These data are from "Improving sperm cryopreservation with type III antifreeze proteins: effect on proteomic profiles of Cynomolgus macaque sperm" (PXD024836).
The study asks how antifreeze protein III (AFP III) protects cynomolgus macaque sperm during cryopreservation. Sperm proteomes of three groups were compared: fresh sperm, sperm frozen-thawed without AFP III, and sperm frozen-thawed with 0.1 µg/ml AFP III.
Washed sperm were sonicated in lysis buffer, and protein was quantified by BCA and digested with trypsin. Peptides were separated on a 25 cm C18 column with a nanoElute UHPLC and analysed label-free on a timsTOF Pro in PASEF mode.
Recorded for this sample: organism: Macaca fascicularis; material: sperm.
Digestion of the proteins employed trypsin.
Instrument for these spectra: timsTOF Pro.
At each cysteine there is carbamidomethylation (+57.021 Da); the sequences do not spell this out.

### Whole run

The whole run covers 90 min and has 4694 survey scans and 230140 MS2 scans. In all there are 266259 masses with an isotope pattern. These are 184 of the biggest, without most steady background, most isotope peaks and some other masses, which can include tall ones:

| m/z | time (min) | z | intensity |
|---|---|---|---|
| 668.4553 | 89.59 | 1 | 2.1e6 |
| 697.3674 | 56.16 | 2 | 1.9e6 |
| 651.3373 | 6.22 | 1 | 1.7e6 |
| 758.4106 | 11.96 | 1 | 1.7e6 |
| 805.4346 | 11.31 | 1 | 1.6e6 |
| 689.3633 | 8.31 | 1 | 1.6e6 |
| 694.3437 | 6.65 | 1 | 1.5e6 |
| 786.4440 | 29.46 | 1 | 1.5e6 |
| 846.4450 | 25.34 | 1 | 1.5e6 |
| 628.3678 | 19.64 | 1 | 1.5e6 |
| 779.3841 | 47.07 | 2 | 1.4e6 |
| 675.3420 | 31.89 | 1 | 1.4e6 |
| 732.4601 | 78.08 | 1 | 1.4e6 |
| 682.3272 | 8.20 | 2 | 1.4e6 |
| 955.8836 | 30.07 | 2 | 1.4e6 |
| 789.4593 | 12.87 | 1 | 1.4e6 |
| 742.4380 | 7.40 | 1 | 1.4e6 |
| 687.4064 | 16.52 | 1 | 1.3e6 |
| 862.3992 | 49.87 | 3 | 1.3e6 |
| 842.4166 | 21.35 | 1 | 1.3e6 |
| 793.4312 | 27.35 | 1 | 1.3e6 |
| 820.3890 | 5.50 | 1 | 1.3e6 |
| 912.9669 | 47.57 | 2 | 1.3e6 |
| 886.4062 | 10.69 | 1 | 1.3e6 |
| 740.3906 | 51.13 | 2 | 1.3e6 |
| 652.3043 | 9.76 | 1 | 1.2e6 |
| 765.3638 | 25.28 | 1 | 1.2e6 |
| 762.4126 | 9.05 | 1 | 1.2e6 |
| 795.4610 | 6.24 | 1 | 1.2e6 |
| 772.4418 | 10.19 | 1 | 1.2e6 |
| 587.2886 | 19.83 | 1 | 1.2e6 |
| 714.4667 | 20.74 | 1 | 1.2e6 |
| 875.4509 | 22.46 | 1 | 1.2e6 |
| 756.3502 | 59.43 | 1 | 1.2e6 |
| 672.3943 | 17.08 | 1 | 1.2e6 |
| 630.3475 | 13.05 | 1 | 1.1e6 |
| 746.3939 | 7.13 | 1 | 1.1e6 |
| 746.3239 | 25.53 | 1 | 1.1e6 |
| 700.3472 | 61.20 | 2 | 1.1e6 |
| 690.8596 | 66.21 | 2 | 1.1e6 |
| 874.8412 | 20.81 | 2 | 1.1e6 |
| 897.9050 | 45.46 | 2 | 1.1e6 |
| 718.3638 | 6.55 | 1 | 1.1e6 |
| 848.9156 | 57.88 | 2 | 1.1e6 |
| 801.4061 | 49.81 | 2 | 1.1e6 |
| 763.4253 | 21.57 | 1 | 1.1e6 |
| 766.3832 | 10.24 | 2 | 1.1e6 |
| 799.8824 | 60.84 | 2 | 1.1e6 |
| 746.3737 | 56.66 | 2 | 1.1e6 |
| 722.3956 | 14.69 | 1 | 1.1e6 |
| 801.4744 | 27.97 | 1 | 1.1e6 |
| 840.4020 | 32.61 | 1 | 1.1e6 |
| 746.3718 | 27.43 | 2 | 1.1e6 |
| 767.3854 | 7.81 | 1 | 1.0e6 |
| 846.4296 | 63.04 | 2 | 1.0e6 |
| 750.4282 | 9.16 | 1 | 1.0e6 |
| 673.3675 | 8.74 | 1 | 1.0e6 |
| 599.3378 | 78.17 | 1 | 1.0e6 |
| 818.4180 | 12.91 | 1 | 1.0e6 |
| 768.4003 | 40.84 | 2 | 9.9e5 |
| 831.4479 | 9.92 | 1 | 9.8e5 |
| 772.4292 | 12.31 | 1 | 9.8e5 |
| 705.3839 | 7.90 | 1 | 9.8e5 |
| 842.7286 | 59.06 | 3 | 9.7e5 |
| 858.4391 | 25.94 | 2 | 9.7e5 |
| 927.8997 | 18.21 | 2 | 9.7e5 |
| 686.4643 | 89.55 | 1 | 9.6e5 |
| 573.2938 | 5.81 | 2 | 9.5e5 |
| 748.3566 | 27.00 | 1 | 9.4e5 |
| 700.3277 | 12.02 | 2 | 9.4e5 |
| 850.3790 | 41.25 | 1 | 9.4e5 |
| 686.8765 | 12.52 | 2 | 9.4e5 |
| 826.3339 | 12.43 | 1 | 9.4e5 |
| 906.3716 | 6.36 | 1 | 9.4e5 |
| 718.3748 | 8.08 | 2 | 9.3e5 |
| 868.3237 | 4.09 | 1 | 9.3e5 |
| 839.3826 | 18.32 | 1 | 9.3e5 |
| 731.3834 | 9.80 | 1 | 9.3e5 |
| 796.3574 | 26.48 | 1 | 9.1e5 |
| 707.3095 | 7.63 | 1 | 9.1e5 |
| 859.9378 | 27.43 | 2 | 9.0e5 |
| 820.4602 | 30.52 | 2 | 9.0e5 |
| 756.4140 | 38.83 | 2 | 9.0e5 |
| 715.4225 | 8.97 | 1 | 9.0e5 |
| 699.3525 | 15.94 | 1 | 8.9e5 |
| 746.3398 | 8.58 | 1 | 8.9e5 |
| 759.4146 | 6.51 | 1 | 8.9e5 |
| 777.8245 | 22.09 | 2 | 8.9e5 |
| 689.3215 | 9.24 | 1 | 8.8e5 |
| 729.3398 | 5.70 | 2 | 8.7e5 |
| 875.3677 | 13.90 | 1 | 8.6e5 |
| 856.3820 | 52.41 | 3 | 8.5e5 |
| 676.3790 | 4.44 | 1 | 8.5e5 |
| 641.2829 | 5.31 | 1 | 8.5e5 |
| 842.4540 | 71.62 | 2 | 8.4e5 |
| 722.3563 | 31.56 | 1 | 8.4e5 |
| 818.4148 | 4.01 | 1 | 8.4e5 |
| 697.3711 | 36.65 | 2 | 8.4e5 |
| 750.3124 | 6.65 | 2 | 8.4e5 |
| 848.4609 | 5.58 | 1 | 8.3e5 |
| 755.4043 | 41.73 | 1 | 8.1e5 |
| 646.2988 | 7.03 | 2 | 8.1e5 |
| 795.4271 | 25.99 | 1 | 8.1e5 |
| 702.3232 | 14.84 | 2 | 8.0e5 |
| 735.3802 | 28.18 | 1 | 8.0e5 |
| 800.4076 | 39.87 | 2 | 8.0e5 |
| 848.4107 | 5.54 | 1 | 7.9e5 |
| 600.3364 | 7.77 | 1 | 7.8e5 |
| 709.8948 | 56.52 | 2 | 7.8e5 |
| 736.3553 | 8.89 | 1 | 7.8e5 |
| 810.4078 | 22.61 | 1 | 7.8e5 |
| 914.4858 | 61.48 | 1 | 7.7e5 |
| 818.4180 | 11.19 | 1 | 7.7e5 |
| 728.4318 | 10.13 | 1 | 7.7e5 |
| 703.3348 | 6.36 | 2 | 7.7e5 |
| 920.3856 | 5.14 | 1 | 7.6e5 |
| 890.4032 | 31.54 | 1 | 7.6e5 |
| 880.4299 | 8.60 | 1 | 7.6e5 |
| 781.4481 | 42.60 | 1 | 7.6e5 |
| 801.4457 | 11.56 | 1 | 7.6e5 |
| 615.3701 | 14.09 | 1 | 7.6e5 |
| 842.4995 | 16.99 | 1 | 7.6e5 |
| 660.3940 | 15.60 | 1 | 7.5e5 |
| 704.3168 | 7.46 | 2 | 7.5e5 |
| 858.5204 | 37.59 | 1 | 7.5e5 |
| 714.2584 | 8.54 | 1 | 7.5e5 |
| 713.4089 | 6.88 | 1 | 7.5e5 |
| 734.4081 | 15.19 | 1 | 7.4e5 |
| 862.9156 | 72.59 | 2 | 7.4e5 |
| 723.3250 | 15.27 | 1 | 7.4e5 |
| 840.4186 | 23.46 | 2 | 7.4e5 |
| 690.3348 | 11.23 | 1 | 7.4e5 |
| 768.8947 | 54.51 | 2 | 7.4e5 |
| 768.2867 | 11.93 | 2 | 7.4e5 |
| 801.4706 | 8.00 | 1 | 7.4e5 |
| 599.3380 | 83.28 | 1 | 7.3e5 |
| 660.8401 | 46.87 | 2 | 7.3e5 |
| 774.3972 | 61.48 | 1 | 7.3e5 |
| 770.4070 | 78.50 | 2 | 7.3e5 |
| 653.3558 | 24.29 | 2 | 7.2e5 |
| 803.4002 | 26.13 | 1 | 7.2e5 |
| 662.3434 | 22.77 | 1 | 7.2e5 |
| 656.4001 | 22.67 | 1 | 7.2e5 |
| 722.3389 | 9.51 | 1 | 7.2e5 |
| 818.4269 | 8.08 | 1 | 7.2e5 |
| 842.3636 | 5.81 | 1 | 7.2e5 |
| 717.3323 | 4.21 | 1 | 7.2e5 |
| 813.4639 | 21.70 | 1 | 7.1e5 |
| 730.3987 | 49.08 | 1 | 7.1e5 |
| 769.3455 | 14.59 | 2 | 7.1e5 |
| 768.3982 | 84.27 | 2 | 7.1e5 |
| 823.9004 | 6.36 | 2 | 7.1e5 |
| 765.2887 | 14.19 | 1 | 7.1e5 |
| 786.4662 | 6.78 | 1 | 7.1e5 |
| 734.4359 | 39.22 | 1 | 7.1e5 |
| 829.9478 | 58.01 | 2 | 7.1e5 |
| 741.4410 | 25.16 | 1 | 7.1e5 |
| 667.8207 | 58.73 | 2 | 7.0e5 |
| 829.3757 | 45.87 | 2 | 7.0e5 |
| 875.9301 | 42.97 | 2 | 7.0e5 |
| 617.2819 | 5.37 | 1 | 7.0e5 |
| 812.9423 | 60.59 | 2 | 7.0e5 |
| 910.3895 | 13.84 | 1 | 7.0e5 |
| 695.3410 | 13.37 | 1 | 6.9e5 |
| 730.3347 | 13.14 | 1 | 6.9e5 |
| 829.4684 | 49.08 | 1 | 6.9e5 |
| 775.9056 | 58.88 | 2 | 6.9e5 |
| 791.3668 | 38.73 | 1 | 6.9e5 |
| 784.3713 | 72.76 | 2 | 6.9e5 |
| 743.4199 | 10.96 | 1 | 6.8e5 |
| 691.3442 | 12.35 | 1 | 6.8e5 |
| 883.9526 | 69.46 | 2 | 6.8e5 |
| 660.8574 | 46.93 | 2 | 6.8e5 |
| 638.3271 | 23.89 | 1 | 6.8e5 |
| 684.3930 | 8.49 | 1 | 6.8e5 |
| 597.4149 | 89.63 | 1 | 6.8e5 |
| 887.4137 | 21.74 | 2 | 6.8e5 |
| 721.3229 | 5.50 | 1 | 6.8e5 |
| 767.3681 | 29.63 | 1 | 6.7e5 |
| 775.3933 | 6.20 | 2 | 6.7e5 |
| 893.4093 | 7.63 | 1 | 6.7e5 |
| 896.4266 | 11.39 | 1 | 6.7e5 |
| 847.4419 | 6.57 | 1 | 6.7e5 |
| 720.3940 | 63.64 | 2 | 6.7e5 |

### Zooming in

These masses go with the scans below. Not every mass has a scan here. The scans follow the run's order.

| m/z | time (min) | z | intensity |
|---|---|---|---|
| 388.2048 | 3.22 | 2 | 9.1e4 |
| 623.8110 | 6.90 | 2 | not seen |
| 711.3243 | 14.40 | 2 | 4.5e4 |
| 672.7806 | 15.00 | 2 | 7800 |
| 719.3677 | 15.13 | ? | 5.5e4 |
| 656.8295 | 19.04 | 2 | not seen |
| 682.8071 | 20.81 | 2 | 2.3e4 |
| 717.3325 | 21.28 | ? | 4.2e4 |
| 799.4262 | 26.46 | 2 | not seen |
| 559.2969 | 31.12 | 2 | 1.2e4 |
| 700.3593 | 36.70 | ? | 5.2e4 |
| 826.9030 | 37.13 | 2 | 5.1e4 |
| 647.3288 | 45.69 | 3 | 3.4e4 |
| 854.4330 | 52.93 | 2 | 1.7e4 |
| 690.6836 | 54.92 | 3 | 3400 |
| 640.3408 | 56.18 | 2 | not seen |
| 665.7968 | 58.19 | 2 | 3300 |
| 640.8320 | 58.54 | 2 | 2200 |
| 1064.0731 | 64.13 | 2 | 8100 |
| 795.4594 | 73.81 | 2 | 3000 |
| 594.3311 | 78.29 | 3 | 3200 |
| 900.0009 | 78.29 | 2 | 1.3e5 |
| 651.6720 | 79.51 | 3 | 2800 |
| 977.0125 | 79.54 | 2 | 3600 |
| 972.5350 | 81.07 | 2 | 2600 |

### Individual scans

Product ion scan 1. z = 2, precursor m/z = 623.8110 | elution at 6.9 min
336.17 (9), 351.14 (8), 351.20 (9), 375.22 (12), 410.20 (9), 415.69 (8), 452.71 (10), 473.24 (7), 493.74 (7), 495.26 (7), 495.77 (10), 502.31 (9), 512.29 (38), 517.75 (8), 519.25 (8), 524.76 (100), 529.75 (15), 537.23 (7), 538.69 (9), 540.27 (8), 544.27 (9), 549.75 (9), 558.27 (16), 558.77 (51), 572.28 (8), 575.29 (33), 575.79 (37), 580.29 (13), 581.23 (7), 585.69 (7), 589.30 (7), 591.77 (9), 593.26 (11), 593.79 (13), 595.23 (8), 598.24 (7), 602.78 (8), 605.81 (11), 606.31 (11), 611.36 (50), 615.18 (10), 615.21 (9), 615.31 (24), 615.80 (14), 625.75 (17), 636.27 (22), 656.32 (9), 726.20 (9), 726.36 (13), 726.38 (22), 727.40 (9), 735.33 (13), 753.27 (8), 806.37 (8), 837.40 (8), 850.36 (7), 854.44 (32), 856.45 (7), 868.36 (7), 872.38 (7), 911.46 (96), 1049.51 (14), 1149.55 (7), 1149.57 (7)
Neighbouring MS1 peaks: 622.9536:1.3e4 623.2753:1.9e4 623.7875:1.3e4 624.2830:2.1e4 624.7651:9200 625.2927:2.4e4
Best match: PTHGQDVHVTR
ID confidence: 99%
Could also be: nothing close
Annotated peaks:
mz,ion
375.22,y3
512.29,y4
611.36,y5
726.38,y6
854.44,y7
911.46,y8
524.76,y9^2+
1149.57,y10
575.29,y10^2+
336.17,b3
636.27,b6
735.33,b7
872.38,b8
495.26,y4-NH3
837.40,y7-NH3
615.31,precursor-NH3^2+
575.79,y10^2+ 13C

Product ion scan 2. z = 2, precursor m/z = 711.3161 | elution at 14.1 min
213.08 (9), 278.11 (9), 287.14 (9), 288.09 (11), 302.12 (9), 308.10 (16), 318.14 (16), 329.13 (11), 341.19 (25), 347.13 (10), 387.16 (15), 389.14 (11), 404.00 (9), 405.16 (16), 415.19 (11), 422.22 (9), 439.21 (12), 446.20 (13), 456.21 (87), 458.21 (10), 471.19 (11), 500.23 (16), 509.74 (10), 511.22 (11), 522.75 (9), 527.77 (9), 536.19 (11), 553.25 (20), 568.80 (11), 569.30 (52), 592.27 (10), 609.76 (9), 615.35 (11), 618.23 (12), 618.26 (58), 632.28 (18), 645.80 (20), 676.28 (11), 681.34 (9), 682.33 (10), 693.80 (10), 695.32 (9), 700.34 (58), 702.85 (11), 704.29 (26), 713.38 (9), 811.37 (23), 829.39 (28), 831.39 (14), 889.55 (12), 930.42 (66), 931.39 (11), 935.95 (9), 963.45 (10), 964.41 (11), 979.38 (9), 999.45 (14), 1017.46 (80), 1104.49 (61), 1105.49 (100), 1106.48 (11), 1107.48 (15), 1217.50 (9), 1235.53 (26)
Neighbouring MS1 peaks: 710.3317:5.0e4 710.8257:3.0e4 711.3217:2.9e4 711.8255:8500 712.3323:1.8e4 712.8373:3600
Best match: SVMSSTEMIN(deam)GHK
ID confidence: 99%
Could also be: nothing close
Annotated peaks:
mz,ion
341.19,y3
456.21,y4
569.30,y5
700.34,y6
829.39,y7
415.19,y7^2+
930.42,y8
1017.46,y9
1104.49,y10
1235.53,y11
618.26,y11^2+
318.14,b3
811.37,y7-H2O
999.45,y9-H2O
500.23,y9-H2O^2+
1217.50,y11-H2O
609.76,y11-NH3^2+
387.16,b4-H2O
704.29,b7-H2O

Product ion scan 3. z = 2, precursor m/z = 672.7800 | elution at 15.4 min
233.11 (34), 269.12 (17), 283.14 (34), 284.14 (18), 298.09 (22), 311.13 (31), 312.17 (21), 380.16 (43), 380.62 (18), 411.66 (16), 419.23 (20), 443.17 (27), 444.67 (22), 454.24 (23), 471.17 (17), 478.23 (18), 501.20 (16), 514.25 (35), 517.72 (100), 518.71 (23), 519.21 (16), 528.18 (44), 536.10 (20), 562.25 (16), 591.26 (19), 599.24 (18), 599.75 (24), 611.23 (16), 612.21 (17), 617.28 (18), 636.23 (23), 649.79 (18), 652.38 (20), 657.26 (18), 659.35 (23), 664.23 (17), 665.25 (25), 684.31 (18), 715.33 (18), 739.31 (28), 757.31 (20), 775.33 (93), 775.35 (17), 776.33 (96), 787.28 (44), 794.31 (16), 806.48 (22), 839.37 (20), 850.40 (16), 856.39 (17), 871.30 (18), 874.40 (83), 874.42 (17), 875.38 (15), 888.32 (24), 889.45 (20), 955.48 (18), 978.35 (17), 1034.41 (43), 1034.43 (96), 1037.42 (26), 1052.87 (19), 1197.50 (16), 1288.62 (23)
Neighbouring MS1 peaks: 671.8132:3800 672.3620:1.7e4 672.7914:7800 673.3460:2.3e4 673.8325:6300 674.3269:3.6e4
Best match: FYCVTCHETK
ID confidence: 99%
Could also be: nothing close
Annotated peaks:
mz,ion
514.25,y4
775.33,y6
874.40,y7
1034.43,y8
517.72,y8^2+
1197.50,y9
599.24,y9^2+
311.13,b2
471.17,b3
657.26,y5-NH3
757.31,y6-H2O
856.39,y7-H2O
283.14,a2
443.17,a3
528.18,internal TCHE
599.75,y9^2+ 13C

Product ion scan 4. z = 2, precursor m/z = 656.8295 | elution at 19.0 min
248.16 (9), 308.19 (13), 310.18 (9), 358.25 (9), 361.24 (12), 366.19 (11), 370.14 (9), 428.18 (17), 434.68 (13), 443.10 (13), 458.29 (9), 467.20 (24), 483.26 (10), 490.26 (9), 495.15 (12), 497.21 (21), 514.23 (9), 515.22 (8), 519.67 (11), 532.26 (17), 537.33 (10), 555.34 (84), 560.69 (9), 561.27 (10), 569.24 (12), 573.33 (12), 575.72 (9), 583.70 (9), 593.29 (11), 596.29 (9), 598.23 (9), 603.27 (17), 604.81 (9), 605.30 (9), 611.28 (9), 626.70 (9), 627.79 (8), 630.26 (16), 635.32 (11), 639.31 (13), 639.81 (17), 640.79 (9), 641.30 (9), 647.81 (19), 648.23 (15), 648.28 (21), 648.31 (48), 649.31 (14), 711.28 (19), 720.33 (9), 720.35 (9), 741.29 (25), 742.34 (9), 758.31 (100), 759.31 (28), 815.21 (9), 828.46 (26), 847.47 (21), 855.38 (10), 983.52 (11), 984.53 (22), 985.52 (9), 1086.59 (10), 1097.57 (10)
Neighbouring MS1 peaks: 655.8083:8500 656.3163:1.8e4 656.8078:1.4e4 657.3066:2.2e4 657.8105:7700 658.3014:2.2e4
Best match: NTNHYQPPLTK
ID confidence: 99%
Could also be: nothing close
Annotated peaks:
mz,ion
248.16,y2
361.24,y3
458.29,y4
555.34,y5
983.52,y8
1097.57,y9
467.20,b4
630.26,b5
758.31,b6
855.38,b7
428.18,b7^2+
537.33,y5-H2O
828.46,y7-H2O
483.26,y8-H2O^2+
741.29,b6-NH3
647.81,precursor-H2O^2+
648.31,precursor-NH3^2+

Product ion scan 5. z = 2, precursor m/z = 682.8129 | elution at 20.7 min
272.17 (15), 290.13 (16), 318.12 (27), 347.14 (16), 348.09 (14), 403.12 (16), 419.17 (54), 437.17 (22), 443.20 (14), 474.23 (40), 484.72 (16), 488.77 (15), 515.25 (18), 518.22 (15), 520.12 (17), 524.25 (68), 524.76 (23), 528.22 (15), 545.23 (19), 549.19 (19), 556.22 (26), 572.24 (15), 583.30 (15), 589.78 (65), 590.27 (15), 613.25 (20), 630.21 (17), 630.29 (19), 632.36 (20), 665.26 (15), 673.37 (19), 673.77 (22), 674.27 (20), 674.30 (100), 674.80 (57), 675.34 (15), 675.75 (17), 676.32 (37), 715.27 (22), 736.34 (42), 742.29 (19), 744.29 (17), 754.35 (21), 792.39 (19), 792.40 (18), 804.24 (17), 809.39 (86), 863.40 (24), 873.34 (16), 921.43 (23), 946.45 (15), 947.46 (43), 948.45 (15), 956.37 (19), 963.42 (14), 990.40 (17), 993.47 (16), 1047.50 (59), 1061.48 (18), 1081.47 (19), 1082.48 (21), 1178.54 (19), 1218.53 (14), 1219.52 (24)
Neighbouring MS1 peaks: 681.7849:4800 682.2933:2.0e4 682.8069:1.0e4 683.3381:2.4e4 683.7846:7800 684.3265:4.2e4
Best match: WMTHGEFTVEK
ID confidence: 99%
Could also be: nothing close
Annotated peaks:
mz,ion
809.39,y7
946.45,y8
1047.50,y9
524.25,y9^2+
1178.54,y10
589.78,y10^2+
318.12,b2
419.17,b3
556.22,b4
613.25,b5
742.29,b6
990.40,b8
545.23,b9^2+
1218.53,b10
792.39,y7-NH3
515.25,y9-H2O^2+
290.13,a2
674.30,precursor-NH3^2+

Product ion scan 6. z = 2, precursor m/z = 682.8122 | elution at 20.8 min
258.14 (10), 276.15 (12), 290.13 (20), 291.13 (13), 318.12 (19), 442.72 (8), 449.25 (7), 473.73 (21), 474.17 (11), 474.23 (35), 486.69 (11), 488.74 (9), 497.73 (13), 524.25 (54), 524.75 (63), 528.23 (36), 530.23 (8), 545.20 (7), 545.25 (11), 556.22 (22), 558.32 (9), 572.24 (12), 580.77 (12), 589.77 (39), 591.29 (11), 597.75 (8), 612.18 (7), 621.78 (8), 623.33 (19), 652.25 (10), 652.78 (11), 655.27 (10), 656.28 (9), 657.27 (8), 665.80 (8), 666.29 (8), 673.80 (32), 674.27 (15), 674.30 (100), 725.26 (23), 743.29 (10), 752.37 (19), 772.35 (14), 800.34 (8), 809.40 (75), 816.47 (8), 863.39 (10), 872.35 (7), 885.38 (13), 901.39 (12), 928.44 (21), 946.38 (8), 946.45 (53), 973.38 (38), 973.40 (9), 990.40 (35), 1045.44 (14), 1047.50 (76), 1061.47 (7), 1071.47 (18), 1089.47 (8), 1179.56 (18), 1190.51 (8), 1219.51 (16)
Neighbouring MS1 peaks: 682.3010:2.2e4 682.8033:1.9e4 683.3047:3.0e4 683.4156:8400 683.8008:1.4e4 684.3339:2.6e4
Same precursor as scan 5 and at about the same time. Shared peaks include scan 5's b4, b8, b9^2+, y7, y8, y9, y9^2+ and y10^2+.
Best match: WMTHGEFTVEK
ID confidence: 99%
Could also be: nothing close
Annotated peaks:
mz,ion
276.15,y2
623.33,y5
752.37,y6
809.40,y7
946.45,y8
473.73,y8^2+
1047.50,y9
524.25,y9^2+
589.77,y10^2+
318.12,b2
556.22,b4
990.40,b8
1089.47,b9
545.25,b9^2+
258.14,y2-H2O
928.44,y8-H2O
580.77,y10-H2O^2+
486.69,b8-H2O^2+
1071.47,b9-H2O
290.13,a2
673.80,precursor-H2O^2+
674.30,precursor-NH3^2+
524.75,y9^2+ 13C

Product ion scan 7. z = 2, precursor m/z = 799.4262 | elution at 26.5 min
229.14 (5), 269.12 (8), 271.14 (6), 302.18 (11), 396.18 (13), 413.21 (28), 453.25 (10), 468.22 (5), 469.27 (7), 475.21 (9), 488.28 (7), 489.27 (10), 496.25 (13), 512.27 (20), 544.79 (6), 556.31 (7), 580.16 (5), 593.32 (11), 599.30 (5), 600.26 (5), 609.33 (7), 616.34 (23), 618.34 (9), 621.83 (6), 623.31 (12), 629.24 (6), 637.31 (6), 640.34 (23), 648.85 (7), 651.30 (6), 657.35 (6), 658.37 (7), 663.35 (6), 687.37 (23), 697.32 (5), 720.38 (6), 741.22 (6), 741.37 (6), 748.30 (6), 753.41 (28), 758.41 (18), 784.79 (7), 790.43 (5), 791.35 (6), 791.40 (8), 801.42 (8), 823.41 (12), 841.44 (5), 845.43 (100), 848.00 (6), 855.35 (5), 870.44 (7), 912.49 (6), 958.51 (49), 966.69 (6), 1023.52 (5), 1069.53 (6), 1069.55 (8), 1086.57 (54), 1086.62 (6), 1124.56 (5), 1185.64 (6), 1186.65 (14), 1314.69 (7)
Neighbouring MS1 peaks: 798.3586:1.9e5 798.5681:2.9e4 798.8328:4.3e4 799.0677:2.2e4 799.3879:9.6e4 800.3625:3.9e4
Best match: GNLQVQISAAQNQVK
ID confidence: 99%
Could also be: nothing close
Annotated peaks:
mz,ion
488.28,y4
616.34,y5
687.37,y6
758.41,y7
845.43,y8
958.51,y9
1086.57,y10
1185.64,y11
593.32,y11^2+
657.35,y12^2+
413.21,b4
512.27,b5
640.34,b6
753.41,b7
599.30,y5-NH3
741.37,y7-NH3
1069.55,y10-NH3
648.85,y12-NH3^2+
396.18,b4-NH3
623.31,b6-NH3
823.41,b8-NH3
790.43,precursor-H2O^2+
469.27,internal LQVQ

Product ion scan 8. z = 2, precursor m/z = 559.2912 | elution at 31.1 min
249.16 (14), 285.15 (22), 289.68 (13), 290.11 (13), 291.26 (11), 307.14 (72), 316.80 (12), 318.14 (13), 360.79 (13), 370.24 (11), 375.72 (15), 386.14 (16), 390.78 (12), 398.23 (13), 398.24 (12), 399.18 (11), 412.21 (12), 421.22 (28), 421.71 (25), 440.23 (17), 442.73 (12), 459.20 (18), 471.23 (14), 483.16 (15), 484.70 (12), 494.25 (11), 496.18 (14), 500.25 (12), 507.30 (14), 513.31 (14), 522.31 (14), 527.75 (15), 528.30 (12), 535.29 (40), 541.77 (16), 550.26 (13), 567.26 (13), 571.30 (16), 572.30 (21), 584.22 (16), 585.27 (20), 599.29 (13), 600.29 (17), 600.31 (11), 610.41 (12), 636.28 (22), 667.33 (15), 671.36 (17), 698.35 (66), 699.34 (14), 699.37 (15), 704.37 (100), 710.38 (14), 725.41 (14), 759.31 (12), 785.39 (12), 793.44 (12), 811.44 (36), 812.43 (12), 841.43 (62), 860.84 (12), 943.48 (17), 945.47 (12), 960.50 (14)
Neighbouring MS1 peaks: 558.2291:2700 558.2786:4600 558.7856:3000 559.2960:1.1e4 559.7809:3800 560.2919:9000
Best match: LYHGQVLCK
ID confidence: 99%
Could also be: nothing close
Annotated peaks:
mz,ion
307.14,y2
704.37,y6
841.43,y7
421.22,y7^2+
471.23,b4
599.29,b5
698.35,b6
811.44,b7
290.11,y2-NH3
793.44,b7-H2O
249.16,a2
571.30,a5
285.15,internal GQV
398.24,internal GQVL

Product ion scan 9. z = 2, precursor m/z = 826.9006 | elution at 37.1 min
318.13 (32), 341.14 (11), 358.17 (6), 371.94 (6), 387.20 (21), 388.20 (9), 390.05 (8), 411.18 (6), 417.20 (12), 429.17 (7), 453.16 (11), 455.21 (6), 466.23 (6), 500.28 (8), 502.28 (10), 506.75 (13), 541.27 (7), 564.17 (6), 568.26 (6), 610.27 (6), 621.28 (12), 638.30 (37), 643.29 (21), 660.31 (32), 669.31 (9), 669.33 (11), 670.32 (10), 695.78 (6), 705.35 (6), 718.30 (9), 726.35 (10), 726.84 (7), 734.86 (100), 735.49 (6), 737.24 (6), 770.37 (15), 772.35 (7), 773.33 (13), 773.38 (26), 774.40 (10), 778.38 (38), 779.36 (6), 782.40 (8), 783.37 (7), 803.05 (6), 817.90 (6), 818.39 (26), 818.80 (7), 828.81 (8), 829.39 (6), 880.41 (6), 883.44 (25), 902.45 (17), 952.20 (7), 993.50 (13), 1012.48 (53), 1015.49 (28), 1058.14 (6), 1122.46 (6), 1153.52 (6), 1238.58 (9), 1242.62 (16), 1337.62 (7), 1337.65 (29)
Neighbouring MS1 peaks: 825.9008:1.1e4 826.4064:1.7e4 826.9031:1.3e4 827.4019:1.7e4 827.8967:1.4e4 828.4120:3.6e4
Best match: PSPENLNQICLPDR
ID confidence: 99%
Could also be: nothing close
Annotated peaks:
mz,ion
387.20,y3
500.28,y4
660.31,y5
773.38,y6
1015.49,y8
1242.62,y10
734.86,y12^2+
778.38,y13^2+
411.18,b4
638.30,b6
880.41,b8
993.50,b9
1153.52,b10
643.29,y5-NH3
883.44,y7-H2O
726.35,y12-NH3^2+
621.28,b6-NH3
817.90,precursor-H2O^2+
818.39,precursor-NH3^2+
568.26,internal PENLN

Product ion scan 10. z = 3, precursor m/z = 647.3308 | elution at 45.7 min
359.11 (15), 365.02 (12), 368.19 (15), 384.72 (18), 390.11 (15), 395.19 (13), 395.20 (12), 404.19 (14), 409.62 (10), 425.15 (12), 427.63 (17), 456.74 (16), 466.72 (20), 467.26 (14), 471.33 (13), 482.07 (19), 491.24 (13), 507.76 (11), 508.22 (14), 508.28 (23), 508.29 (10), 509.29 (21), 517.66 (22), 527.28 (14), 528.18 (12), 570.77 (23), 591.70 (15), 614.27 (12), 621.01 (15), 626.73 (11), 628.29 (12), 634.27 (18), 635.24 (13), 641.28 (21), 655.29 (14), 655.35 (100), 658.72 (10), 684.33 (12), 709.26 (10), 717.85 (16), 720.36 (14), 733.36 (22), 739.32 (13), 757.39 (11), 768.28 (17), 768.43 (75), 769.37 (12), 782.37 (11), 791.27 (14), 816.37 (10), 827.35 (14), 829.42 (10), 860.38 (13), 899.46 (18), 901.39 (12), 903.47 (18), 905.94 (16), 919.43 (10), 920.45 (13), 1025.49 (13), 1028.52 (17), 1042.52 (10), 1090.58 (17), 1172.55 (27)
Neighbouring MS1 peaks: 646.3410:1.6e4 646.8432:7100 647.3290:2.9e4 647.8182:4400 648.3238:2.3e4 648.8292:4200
Best match: LKTK(carb)PADDEMLFIYGR
ID confidence: 20%
Could also be: LK(carb)TKPADDEMLFIYGR, probability 15%; something else, probability 65%
Annotated peaks, assuming the first:
mz,ion
395.20,y3
508.29,y4
655.35,y5
768.43,y6
384.72,y6^2+
899.46,y7
1028.52,y8
456.74,b8^2+
1172.55,b10

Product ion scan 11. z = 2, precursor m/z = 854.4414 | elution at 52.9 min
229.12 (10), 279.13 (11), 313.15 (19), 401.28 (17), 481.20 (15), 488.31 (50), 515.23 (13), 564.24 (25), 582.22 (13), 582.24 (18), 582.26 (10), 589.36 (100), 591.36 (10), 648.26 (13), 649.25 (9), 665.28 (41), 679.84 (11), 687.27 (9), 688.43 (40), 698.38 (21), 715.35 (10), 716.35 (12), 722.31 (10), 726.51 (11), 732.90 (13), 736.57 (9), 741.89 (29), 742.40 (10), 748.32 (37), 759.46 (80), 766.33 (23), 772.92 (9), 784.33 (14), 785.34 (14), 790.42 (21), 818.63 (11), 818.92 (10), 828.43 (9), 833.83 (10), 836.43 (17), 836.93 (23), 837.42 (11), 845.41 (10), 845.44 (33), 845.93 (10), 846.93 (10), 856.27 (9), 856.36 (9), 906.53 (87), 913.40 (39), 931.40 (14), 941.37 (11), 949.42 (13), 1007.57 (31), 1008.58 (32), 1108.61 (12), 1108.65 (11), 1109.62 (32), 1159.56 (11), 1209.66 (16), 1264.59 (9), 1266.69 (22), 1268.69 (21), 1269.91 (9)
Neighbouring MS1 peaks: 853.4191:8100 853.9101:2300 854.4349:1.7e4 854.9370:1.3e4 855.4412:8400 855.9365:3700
Best match: EPSQGTTTFAVTSILR
ID confidence: 99%
Could also be: nothing close
Annotated peaks:
mz,ion
401.28,y3
488.31,y4
589.36,y5
688.43,y6
759.46,y7
906.53,y8
1007.57,y9
1108.61,y10
1209.66,y11
1266.69,y12
949.42,b9
481.20,b5-H2O
582.24,b6-H2O
784.33,b8-H2O
931.40,b9-H2O
845.44,precursor-H2O^2+
845.93,precursor-NH3^2+
313.15,internal PSQ
1008.58,y9 13C

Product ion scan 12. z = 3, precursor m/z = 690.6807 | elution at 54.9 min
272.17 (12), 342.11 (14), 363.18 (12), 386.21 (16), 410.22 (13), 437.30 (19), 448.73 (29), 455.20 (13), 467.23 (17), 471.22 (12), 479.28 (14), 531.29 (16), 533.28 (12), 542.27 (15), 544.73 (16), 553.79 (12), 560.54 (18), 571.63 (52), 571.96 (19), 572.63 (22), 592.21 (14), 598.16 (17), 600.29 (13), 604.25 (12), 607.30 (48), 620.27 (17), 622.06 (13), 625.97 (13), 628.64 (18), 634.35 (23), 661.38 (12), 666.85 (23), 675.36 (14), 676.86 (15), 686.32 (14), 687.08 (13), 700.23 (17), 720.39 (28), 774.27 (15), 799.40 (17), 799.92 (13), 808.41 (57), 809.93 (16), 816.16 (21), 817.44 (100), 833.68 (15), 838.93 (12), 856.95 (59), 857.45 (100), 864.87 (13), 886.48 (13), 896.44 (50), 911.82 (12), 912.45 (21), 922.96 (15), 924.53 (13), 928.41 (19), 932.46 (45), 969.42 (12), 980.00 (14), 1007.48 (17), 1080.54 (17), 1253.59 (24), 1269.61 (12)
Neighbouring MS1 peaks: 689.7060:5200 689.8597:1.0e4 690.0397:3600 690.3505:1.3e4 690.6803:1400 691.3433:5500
Best match: EVEPPPKDVFDPLMIESK
ID confidence: 90%
Could also be: nothing close
Annotated peaks:
mz,ion
363.18,y3
607.30,y5
720.39,y6
817.44,y7
932.46,y8
808.41,y14^2+
856.95,y15^2+
455.20,b4
1253.59,b11
799.40,y14-H2O^2+
912.45,y16-H2O^2+
857.45,y15^2+ 13C

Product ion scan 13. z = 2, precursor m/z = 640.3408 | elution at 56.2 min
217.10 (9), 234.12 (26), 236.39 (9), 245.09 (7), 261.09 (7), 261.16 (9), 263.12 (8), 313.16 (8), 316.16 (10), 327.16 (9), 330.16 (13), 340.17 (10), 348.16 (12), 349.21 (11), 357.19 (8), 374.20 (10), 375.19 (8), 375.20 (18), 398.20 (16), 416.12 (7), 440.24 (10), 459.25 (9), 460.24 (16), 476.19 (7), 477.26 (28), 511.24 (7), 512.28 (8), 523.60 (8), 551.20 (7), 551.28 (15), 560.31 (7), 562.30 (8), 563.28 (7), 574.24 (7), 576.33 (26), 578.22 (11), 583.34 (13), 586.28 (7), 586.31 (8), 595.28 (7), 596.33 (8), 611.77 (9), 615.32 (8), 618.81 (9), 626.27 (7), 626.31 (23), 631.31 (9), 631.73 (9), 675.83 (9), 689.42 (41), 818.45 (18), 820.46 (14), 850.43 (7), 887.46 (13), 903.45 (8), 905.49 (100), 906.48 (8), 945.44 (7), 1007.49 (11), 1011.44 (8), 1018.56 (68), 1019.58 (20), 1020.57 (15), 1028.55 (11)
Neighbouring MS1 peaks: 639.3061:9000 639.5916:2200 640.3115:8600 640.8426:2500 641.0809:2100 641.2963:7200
Best match: NFLSELVQTTK
ID confidence: 99%
Could also be: nothing close
Annotated peaks:
mz,ion
349.21,y3
477.26,y4
576.33,y5
689.42,y6
818.45,y7
905.49,y8
1018.56,y9
375.20,b3
459.25,y4-H2O
460.24,y4-NH3
245.09,b2-NH3
357.19,b3-H2O
574.24,b5-NH3
234.12,a2
261.16,internal FL

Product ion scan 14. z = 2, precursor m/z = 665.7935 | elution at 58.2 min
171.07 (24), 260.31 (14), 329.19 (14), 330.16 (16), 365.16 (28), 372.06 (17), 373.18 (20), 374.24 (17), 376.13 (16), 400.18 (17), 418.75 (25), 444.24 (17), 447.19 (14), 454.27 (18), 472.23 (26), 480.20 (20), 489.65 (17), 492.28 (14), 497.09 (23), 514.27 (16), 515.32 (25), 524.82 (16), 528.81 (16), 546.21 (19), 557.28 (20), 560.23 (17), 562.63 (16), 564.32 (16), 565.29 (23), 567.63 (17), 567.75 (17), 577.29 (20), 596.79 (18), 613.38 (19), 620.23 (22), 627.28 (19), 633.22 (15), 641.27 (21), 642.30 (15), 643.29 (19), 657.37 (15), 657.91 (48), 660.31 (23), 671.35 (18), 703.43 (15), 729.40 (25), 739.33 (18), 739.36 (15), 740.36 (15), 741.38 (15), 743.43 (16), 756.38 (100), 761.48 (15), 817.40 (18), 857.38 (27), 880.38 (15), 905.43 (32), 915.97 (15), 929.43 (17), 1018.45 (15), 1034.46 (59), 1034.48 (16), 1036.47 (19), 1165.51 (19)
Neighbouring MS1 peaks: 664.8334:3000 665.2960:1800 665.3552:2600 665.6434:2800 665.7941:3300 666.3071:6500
Best match: DKEVGNLYDMF
ID confidence: 60%
Could also be: something else, probability 40%
Annotated peaks:
mz,ion
373.18,b3
472.23,b4
643.29,b6
756.38,b7
1034.48,b9
1165.51,b10
739.36,b7-NH3
444.24,a4

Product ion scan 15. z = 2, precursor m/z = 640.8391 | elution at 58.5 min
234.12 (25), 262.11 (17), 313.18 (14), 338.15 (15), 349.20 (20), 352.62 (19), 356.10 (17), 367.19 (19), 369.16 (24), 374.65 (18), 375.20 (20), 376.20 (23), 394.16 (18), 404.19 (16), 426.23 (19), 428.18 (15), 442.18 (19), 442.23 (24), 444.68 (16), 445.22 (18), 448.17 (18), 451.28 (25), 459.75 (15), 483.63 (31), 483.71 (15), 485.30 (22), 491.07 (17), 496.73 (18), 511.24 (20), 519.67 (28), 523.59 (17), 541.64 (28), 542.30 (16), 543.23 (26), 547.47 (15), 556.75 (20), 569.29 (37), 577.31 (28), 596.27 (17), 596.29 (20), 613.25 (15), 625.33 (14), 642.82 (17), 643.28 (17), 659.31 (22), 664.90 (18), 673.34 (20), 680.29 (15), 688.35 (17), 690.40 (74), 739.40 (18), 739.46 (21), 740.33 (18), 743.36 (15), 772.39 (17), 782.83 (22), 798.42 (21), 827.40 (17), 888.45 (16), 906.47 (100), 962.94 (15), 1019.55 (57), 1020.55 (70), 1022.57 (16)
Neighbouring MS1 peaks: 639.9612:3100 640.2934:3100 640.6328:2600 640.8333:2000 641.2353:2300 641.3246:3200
Compared with scan 13, the neutral mass is about 1.00 Da heavier. Recurring here: that scan's b3 and y3. Shifted by that mass: scan 13's y5 to 577.31, y6 to 690.40, y8 to 906.47, y9 to 1019.55.
Best match: NFLSELVQ(deam)TTK
ID confidence: 90%
Could also be: nothing close
Annotated peaks:
mz,ion
349.20,y3
577.31,y5
690.40,y6
906.47,y8
1019.55,y9
262.11,b2
375.20,b3
888.45,y8-H2O
445.22,y8-NH3^2+
1020.55,y9 13C

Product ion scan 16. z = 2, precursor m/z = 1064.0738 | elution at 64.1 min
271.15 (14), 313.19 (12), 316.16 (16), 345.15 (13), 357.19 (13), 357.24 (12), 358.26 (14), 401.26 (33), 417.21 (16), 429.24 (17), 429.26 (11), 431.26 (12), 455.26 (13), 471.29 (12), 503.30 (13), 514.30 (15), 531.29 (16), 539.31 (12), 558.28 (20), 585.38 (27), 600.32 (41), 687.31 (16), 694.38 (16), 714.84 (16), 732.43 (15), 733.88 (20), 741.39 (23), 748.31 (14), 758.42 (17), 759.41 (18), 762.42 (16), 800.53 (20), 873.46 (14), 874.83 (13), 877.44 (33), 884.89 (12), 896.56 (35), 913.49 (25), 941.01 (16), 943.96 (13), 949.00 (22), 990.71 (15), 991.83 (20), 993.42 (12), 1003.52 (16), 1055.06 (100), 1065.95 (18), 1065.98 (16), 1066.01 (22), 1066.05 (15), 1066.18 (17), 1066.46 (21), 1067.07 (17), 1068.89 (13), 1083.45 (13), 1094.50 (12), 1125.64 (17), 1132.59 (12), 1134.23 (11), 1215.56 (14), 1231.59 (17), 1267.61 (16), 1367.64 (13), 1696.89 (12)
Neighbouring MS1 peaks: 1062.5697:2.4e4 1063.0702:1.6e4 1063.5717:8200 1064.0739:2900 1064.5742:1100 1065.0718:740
Best match: unidentified

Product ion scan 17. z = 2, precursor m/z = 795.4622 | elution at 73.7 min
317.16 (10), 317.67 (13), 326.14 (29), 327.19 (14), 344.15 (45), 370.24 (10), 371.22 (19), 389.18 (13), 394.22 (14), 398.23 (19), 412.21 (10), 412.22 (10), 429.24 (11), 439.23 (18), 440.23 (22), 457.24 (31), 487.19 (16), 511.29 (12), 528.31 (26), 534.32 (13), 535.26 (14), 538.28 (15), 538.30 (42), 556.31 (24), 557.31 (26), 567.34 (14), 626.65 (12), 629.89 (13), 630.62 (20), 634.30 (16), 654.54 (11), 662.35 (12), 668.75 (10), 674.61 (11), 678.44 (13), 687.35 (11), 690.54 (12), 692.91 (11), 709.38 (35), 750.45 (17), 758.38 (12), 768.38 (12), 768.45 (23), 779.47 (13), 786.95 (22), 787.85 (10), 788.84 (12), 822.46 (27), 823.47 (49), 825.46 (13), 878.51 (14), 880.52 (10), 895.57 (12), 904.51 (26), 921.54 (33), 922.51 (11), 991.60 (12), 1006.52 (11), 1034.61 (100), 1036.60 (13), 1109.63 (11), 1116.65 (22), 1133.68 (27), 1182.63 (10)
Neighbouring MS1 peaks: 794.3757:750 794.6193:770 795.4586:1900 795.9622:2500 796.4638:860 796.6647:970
Best match: GTGGALVLVLYDK(carb)IK
ID confidence: 35%
Could also be: GTGGALVLVLYDKIK(carb), probability 5%; something else, probability 60%
Annotated peaks, assuming the first:
mz,ion
709.38,y5
822.46,y6
921.54,y7
1034.61,y8
1133.68,y9
567.34,y9^2+
344.15,b5
457.24,b6
556.31,b7
768.45,b9
528.31,y4-H2O
904.51,y7-NH3
1116.65,y9-NH3
326.14,b5-H2O
439.23,b6-H2O
538.30,b7-H2O
750.45,b9-H2O
429.24,a6
786.95,precursor-NH3^2+

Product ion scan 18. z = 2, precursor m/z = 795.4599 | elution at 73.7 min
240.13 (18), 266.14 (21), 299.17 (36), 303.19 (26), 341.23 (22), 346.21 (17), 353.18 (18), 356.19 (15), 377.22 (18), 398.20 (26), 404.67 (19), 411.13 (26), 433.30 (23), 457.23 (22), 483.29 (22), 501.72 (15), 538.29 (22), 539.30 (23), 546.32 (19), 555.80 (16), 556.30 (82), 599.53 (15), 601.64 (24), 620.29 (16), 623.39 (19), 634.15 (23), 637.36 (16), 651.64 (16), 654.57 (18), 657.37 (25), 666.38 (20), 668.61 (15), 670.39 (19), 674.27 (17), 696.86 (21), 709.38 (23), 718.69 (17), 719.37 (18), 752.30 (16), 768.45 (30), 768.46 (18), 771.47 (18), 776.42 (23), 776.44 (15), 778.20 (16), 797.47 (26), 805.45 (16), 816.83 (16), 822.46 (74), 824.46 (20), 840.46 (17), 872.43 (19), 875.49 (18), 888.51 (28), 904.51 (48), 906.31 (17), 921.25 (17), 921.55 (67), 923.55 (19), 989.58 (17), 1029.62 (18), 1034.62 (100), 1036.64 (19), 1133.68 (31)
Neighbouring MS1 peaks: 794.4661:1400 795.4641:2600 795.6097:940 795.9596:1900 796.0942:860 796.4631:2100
Best match: GTGGALVLVLYDK(carb)IK
ID confidence: 35%
Could also be: something else, probability 65%
Annotated peaks:
mz,ion
546.32,y4
709.38,y5
822.46,y6
921.55,y7
1034.62,y8
1133.68,y9
457.23,b6
556.30,b7
768.46,b9
805.45,y6-NH3
904.51,y7-NH3
538.29,b7-H2O
299.17,internal GGAL

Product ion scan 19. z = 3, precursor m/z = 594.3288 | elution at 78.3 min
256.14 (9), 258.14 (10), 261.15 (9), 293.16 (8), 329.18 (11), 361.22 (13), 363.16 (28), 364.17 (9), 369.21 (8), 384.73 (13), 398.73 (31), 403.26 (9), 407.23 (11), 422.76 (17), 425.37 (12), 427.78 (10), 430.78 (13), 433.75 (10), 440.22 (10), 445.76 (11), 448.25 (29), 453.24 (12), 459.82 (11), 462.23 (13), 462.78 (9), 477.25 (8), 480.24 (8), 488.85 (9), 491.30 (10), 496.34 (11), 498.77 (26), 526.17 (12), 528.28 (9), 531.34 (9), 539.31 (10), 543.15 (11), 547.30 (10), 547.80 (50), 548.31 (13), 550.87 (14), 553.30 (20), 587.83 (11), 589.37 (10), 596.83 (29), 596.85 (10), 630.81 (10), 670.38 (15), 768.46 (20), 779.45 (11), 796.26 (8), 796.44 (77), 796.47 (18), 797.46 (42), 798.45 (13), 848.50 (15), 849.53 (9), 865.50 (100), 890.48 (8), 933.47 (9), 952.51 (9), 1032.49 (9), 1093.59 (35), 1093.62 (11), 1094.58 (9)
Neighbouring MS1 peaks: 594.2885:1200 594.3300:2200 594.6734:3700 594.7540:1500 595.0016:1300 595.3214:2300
Best match: GISAFLVPMPT(-h2o)PGLTLGK
ID confidence: 30%
Could also be: GISAFLVPMPTPGLT(-h2o)LGK, probability 5%; something else, probability 65%
Annotated peaks, assuming the first:
mz,ion
531.34,y5
768.46,y8
384.73,y8^2+
865.50,y9
498.77,y10^2+
1093.59,y11
547.30,y11^2+
596.85,y12^2+
258.14,b3
329.18,b4
848.50,y9-NH3
587.83,y12-H2O^2+
670.38,b7-H2O

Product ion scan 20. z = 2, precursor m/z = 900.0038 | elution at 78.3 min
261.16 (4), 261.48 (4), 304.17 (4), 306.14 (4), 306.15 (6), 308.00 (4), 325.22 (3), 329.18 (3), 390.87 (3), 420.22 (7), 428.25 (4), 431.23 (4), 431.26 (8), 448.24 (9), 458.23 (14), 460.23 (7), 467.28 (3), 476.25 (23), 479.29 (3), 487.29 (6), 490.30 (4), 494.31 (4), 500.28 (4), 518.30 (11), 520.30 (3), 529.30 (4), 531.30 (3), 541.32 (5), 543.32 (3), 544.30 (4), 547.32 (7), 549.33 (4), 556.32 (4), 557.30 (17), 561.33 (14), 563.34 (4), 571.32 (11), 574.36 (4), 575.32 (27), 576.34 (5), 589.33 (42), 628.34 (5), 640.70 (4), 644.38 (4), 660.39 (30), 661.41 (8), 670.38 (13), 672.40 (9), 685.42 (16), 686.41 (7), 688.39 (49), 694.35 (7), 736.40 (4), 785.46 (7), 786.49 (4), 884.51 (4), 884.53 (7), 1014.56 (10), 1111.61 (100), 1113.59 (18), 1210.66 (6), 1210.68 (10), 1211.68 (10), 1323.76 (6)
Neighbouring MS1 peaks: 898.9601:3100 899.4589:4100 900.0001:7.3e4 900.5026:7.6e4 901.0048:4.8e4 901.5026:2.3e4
Best match: GISAFLVPMPTPGLTLGK
ID confidence: 90%
Could also be: nothing close
Annotated peaks:
mz,ion
685.42,y7
1014.56,y10
1111.61,y11
556.32,y11^2+
1210.68,y12
1323.76,y13
329.18,b4
476.25,b5
589.33,b6
688.39,b7
785.46,b8
547.32,y11-H2O^2+
458.23,b5-H2O
571.32,b6-H2O
670.38,b7-H2O
561.33,a6
261.16,internal FL
306.14,internal SAF
431.26,internal AFLV
1211.68,y12 13C

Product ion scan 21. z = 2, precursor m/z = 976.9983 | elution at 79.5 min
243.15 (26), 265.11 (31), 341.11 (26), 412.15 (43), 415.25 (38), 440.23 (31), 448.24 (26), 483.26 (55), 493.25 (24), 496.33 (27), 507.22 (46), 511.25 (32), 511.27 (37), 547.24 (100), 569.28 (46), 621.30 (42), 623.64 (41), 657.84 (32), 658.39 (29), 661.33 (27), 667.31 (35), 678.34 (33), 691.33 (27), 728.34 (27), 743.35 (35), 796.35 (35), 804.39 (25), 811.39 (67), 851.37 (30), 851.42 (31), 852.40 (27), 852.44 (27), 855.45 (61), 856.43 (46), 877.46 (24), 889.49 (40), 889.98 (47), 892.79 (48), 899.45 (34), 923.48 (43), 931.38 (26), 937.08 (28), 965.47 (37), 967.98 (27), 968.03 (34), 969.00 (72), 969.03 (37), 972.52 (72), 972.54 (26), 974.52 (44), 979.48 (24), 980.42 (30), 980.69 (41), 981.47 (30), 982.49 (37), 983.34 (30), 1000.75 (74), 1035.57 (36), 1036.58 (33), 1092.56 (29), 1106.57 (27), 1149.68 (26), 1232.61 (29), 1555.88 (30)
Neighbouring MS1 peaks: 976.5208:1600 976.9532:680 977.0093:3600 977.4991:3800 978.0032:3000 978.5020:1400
Best match: WGPVANWGLPIAAINDMK
ID confidence: 70%
Could also be: something else, probability 30%
Annotated peaks:
mz,ion
507.22,y4
691.33,y6
972.52,y9
855.45,y16^2+
440.23,b4
511.27,b5
811.39,b7
493.25,b5-H2O
851.37,b8-NH3

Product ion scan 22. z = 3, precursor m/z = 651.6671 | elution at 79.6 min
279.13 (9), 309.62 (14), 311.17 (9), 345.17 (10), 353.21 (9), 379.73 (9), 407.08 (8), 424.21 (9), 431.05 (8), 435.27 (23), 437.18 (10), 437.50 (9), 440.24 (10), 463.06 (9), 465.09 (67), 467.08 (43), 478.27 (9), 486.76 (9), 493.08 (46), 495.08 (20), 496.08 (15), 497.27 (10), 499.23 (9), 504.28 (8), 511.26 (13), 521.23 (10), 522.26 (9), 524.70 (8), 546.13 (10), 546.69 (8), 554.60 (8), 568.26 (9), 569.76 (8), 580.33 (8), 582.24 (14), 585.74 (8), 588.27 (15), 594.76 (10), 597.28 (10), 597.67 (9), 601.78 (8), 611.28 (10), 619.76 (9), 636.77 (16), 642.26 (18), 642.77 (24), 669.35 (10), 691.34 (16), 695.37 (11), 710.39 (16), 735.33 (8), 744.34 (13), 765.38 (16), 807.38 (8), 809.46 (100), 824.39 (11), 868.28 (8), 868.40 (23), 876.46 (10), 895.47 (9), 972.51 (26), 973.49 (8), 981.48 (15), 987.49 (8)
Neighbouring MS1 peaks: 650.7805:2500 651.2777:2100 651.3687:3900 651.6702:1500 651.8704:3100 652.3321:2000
Best match: WGPVANWGLPIAAINDMK
ID confidence: 70%
Could also be: something else, probability 30%
Annotated peaks:
mz,ion
691.34,y6
972.51,y9
486.76,y9^2+
511.26,b5
868.40,b8
981.48,b9

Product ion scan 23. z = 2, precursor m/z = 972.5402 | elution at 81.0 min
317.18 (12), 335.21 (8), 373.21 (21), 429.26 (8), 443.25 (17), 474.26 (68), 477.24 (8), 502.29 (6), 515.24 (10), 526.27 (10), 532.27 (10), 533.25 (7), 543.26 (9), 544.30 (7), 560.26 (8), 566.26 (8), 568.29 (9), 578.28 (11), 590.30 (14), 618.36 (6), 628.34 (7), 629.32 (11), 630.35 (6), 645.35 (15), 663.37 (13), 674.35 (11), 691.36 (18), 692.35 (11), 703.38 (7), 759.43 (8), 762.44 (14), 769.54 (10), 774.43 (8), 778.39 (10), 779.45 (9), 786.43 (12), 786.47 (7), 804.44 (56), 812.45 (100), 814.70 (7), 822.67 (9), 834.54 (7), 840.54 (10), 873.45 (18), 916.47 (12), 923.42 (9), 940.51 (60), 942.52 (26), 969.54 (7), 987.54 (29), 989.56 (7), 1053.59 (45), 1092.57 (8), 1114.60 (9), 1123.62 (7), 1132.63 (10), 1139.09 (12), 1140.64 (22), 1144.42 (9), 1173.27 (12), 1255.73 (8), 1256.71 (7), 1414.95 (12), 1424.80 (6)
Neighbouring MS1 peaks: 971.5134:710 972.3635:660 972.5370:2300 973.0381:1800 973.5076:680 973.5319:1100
Best match: TLFDTLLSLQPQITPTR
ID confidence: 99%
Could also be: nothing close
Annotated peaks:
mz,ion
474.26,y4
812.45,y7
940.51,y8
1053.59,y9
1140.64,y10
477.24,b4
578.28,b5
691.36,b6
804.44,b7
1132.63,b10
1123.62,y10-NH3
618.36,y11-H2O^2+
560.26,b5-H2O
786.43,b7-H2O
873.45,b8-H2O
1114.60,b10-H2O
443.25,internal DTLL

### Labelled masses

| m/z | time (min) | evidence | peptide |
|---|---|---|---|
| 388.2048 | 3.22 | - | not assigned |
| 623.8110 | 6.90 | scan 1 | PTHGQDVHVTR |
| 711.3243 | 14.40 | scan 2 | SVMSSTEMIN(deam)GHK |
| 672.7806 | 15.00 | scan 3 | FYCVTCHETK |
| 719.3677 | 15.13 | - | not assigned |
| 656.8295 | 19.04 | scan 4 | NTNHYQPPLTK |
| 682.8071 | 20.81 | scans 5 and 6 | WMTHGEFTVEK |
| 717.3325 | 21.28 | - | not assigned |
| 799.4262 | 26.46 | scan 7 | GNLQVQISAAQNQVK |
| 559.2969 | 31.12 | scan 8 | LYHGQVLCK |
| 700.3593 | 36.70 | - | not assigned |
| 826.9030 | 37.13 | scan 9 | PSPENLNQICLPDR |
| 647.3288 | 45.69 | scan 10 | LKTK(carb)PADDEMLFIYGR (only a guess) |
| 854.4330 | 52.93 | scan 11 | EPSQGTTTFAVTSILR |
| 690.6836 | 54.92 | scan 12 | EVEPPPKDVFDPLMIESK |
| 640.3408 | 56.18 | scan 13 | NFLSELVQTTK |
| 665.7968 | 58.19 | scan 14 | DKEVGNLYDMF (uncertain) |
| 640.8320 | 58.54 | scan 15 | NFLSELVQ(deam)TTK |
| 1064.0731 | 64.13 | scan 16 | not assigned |
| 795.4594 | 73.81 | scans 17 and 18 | GTGGALVLVLYDK(carb)IK (only a guess) |
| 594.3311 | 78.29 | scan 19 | GISAFLVPMPT(-h2o)PGLTLGK (only a guess) |
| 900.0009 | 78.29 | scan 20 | GISAFLVPMPTPGLTLGK |
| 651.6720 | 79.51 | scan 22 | WGPVANWGLPIAAINDMK (uncertain) |
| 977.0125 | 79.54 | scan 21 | WGPVANWGLPIAAINDMK (uncertain) |
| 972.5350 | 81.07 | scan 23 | TLFDTLLSLQPQITPTR |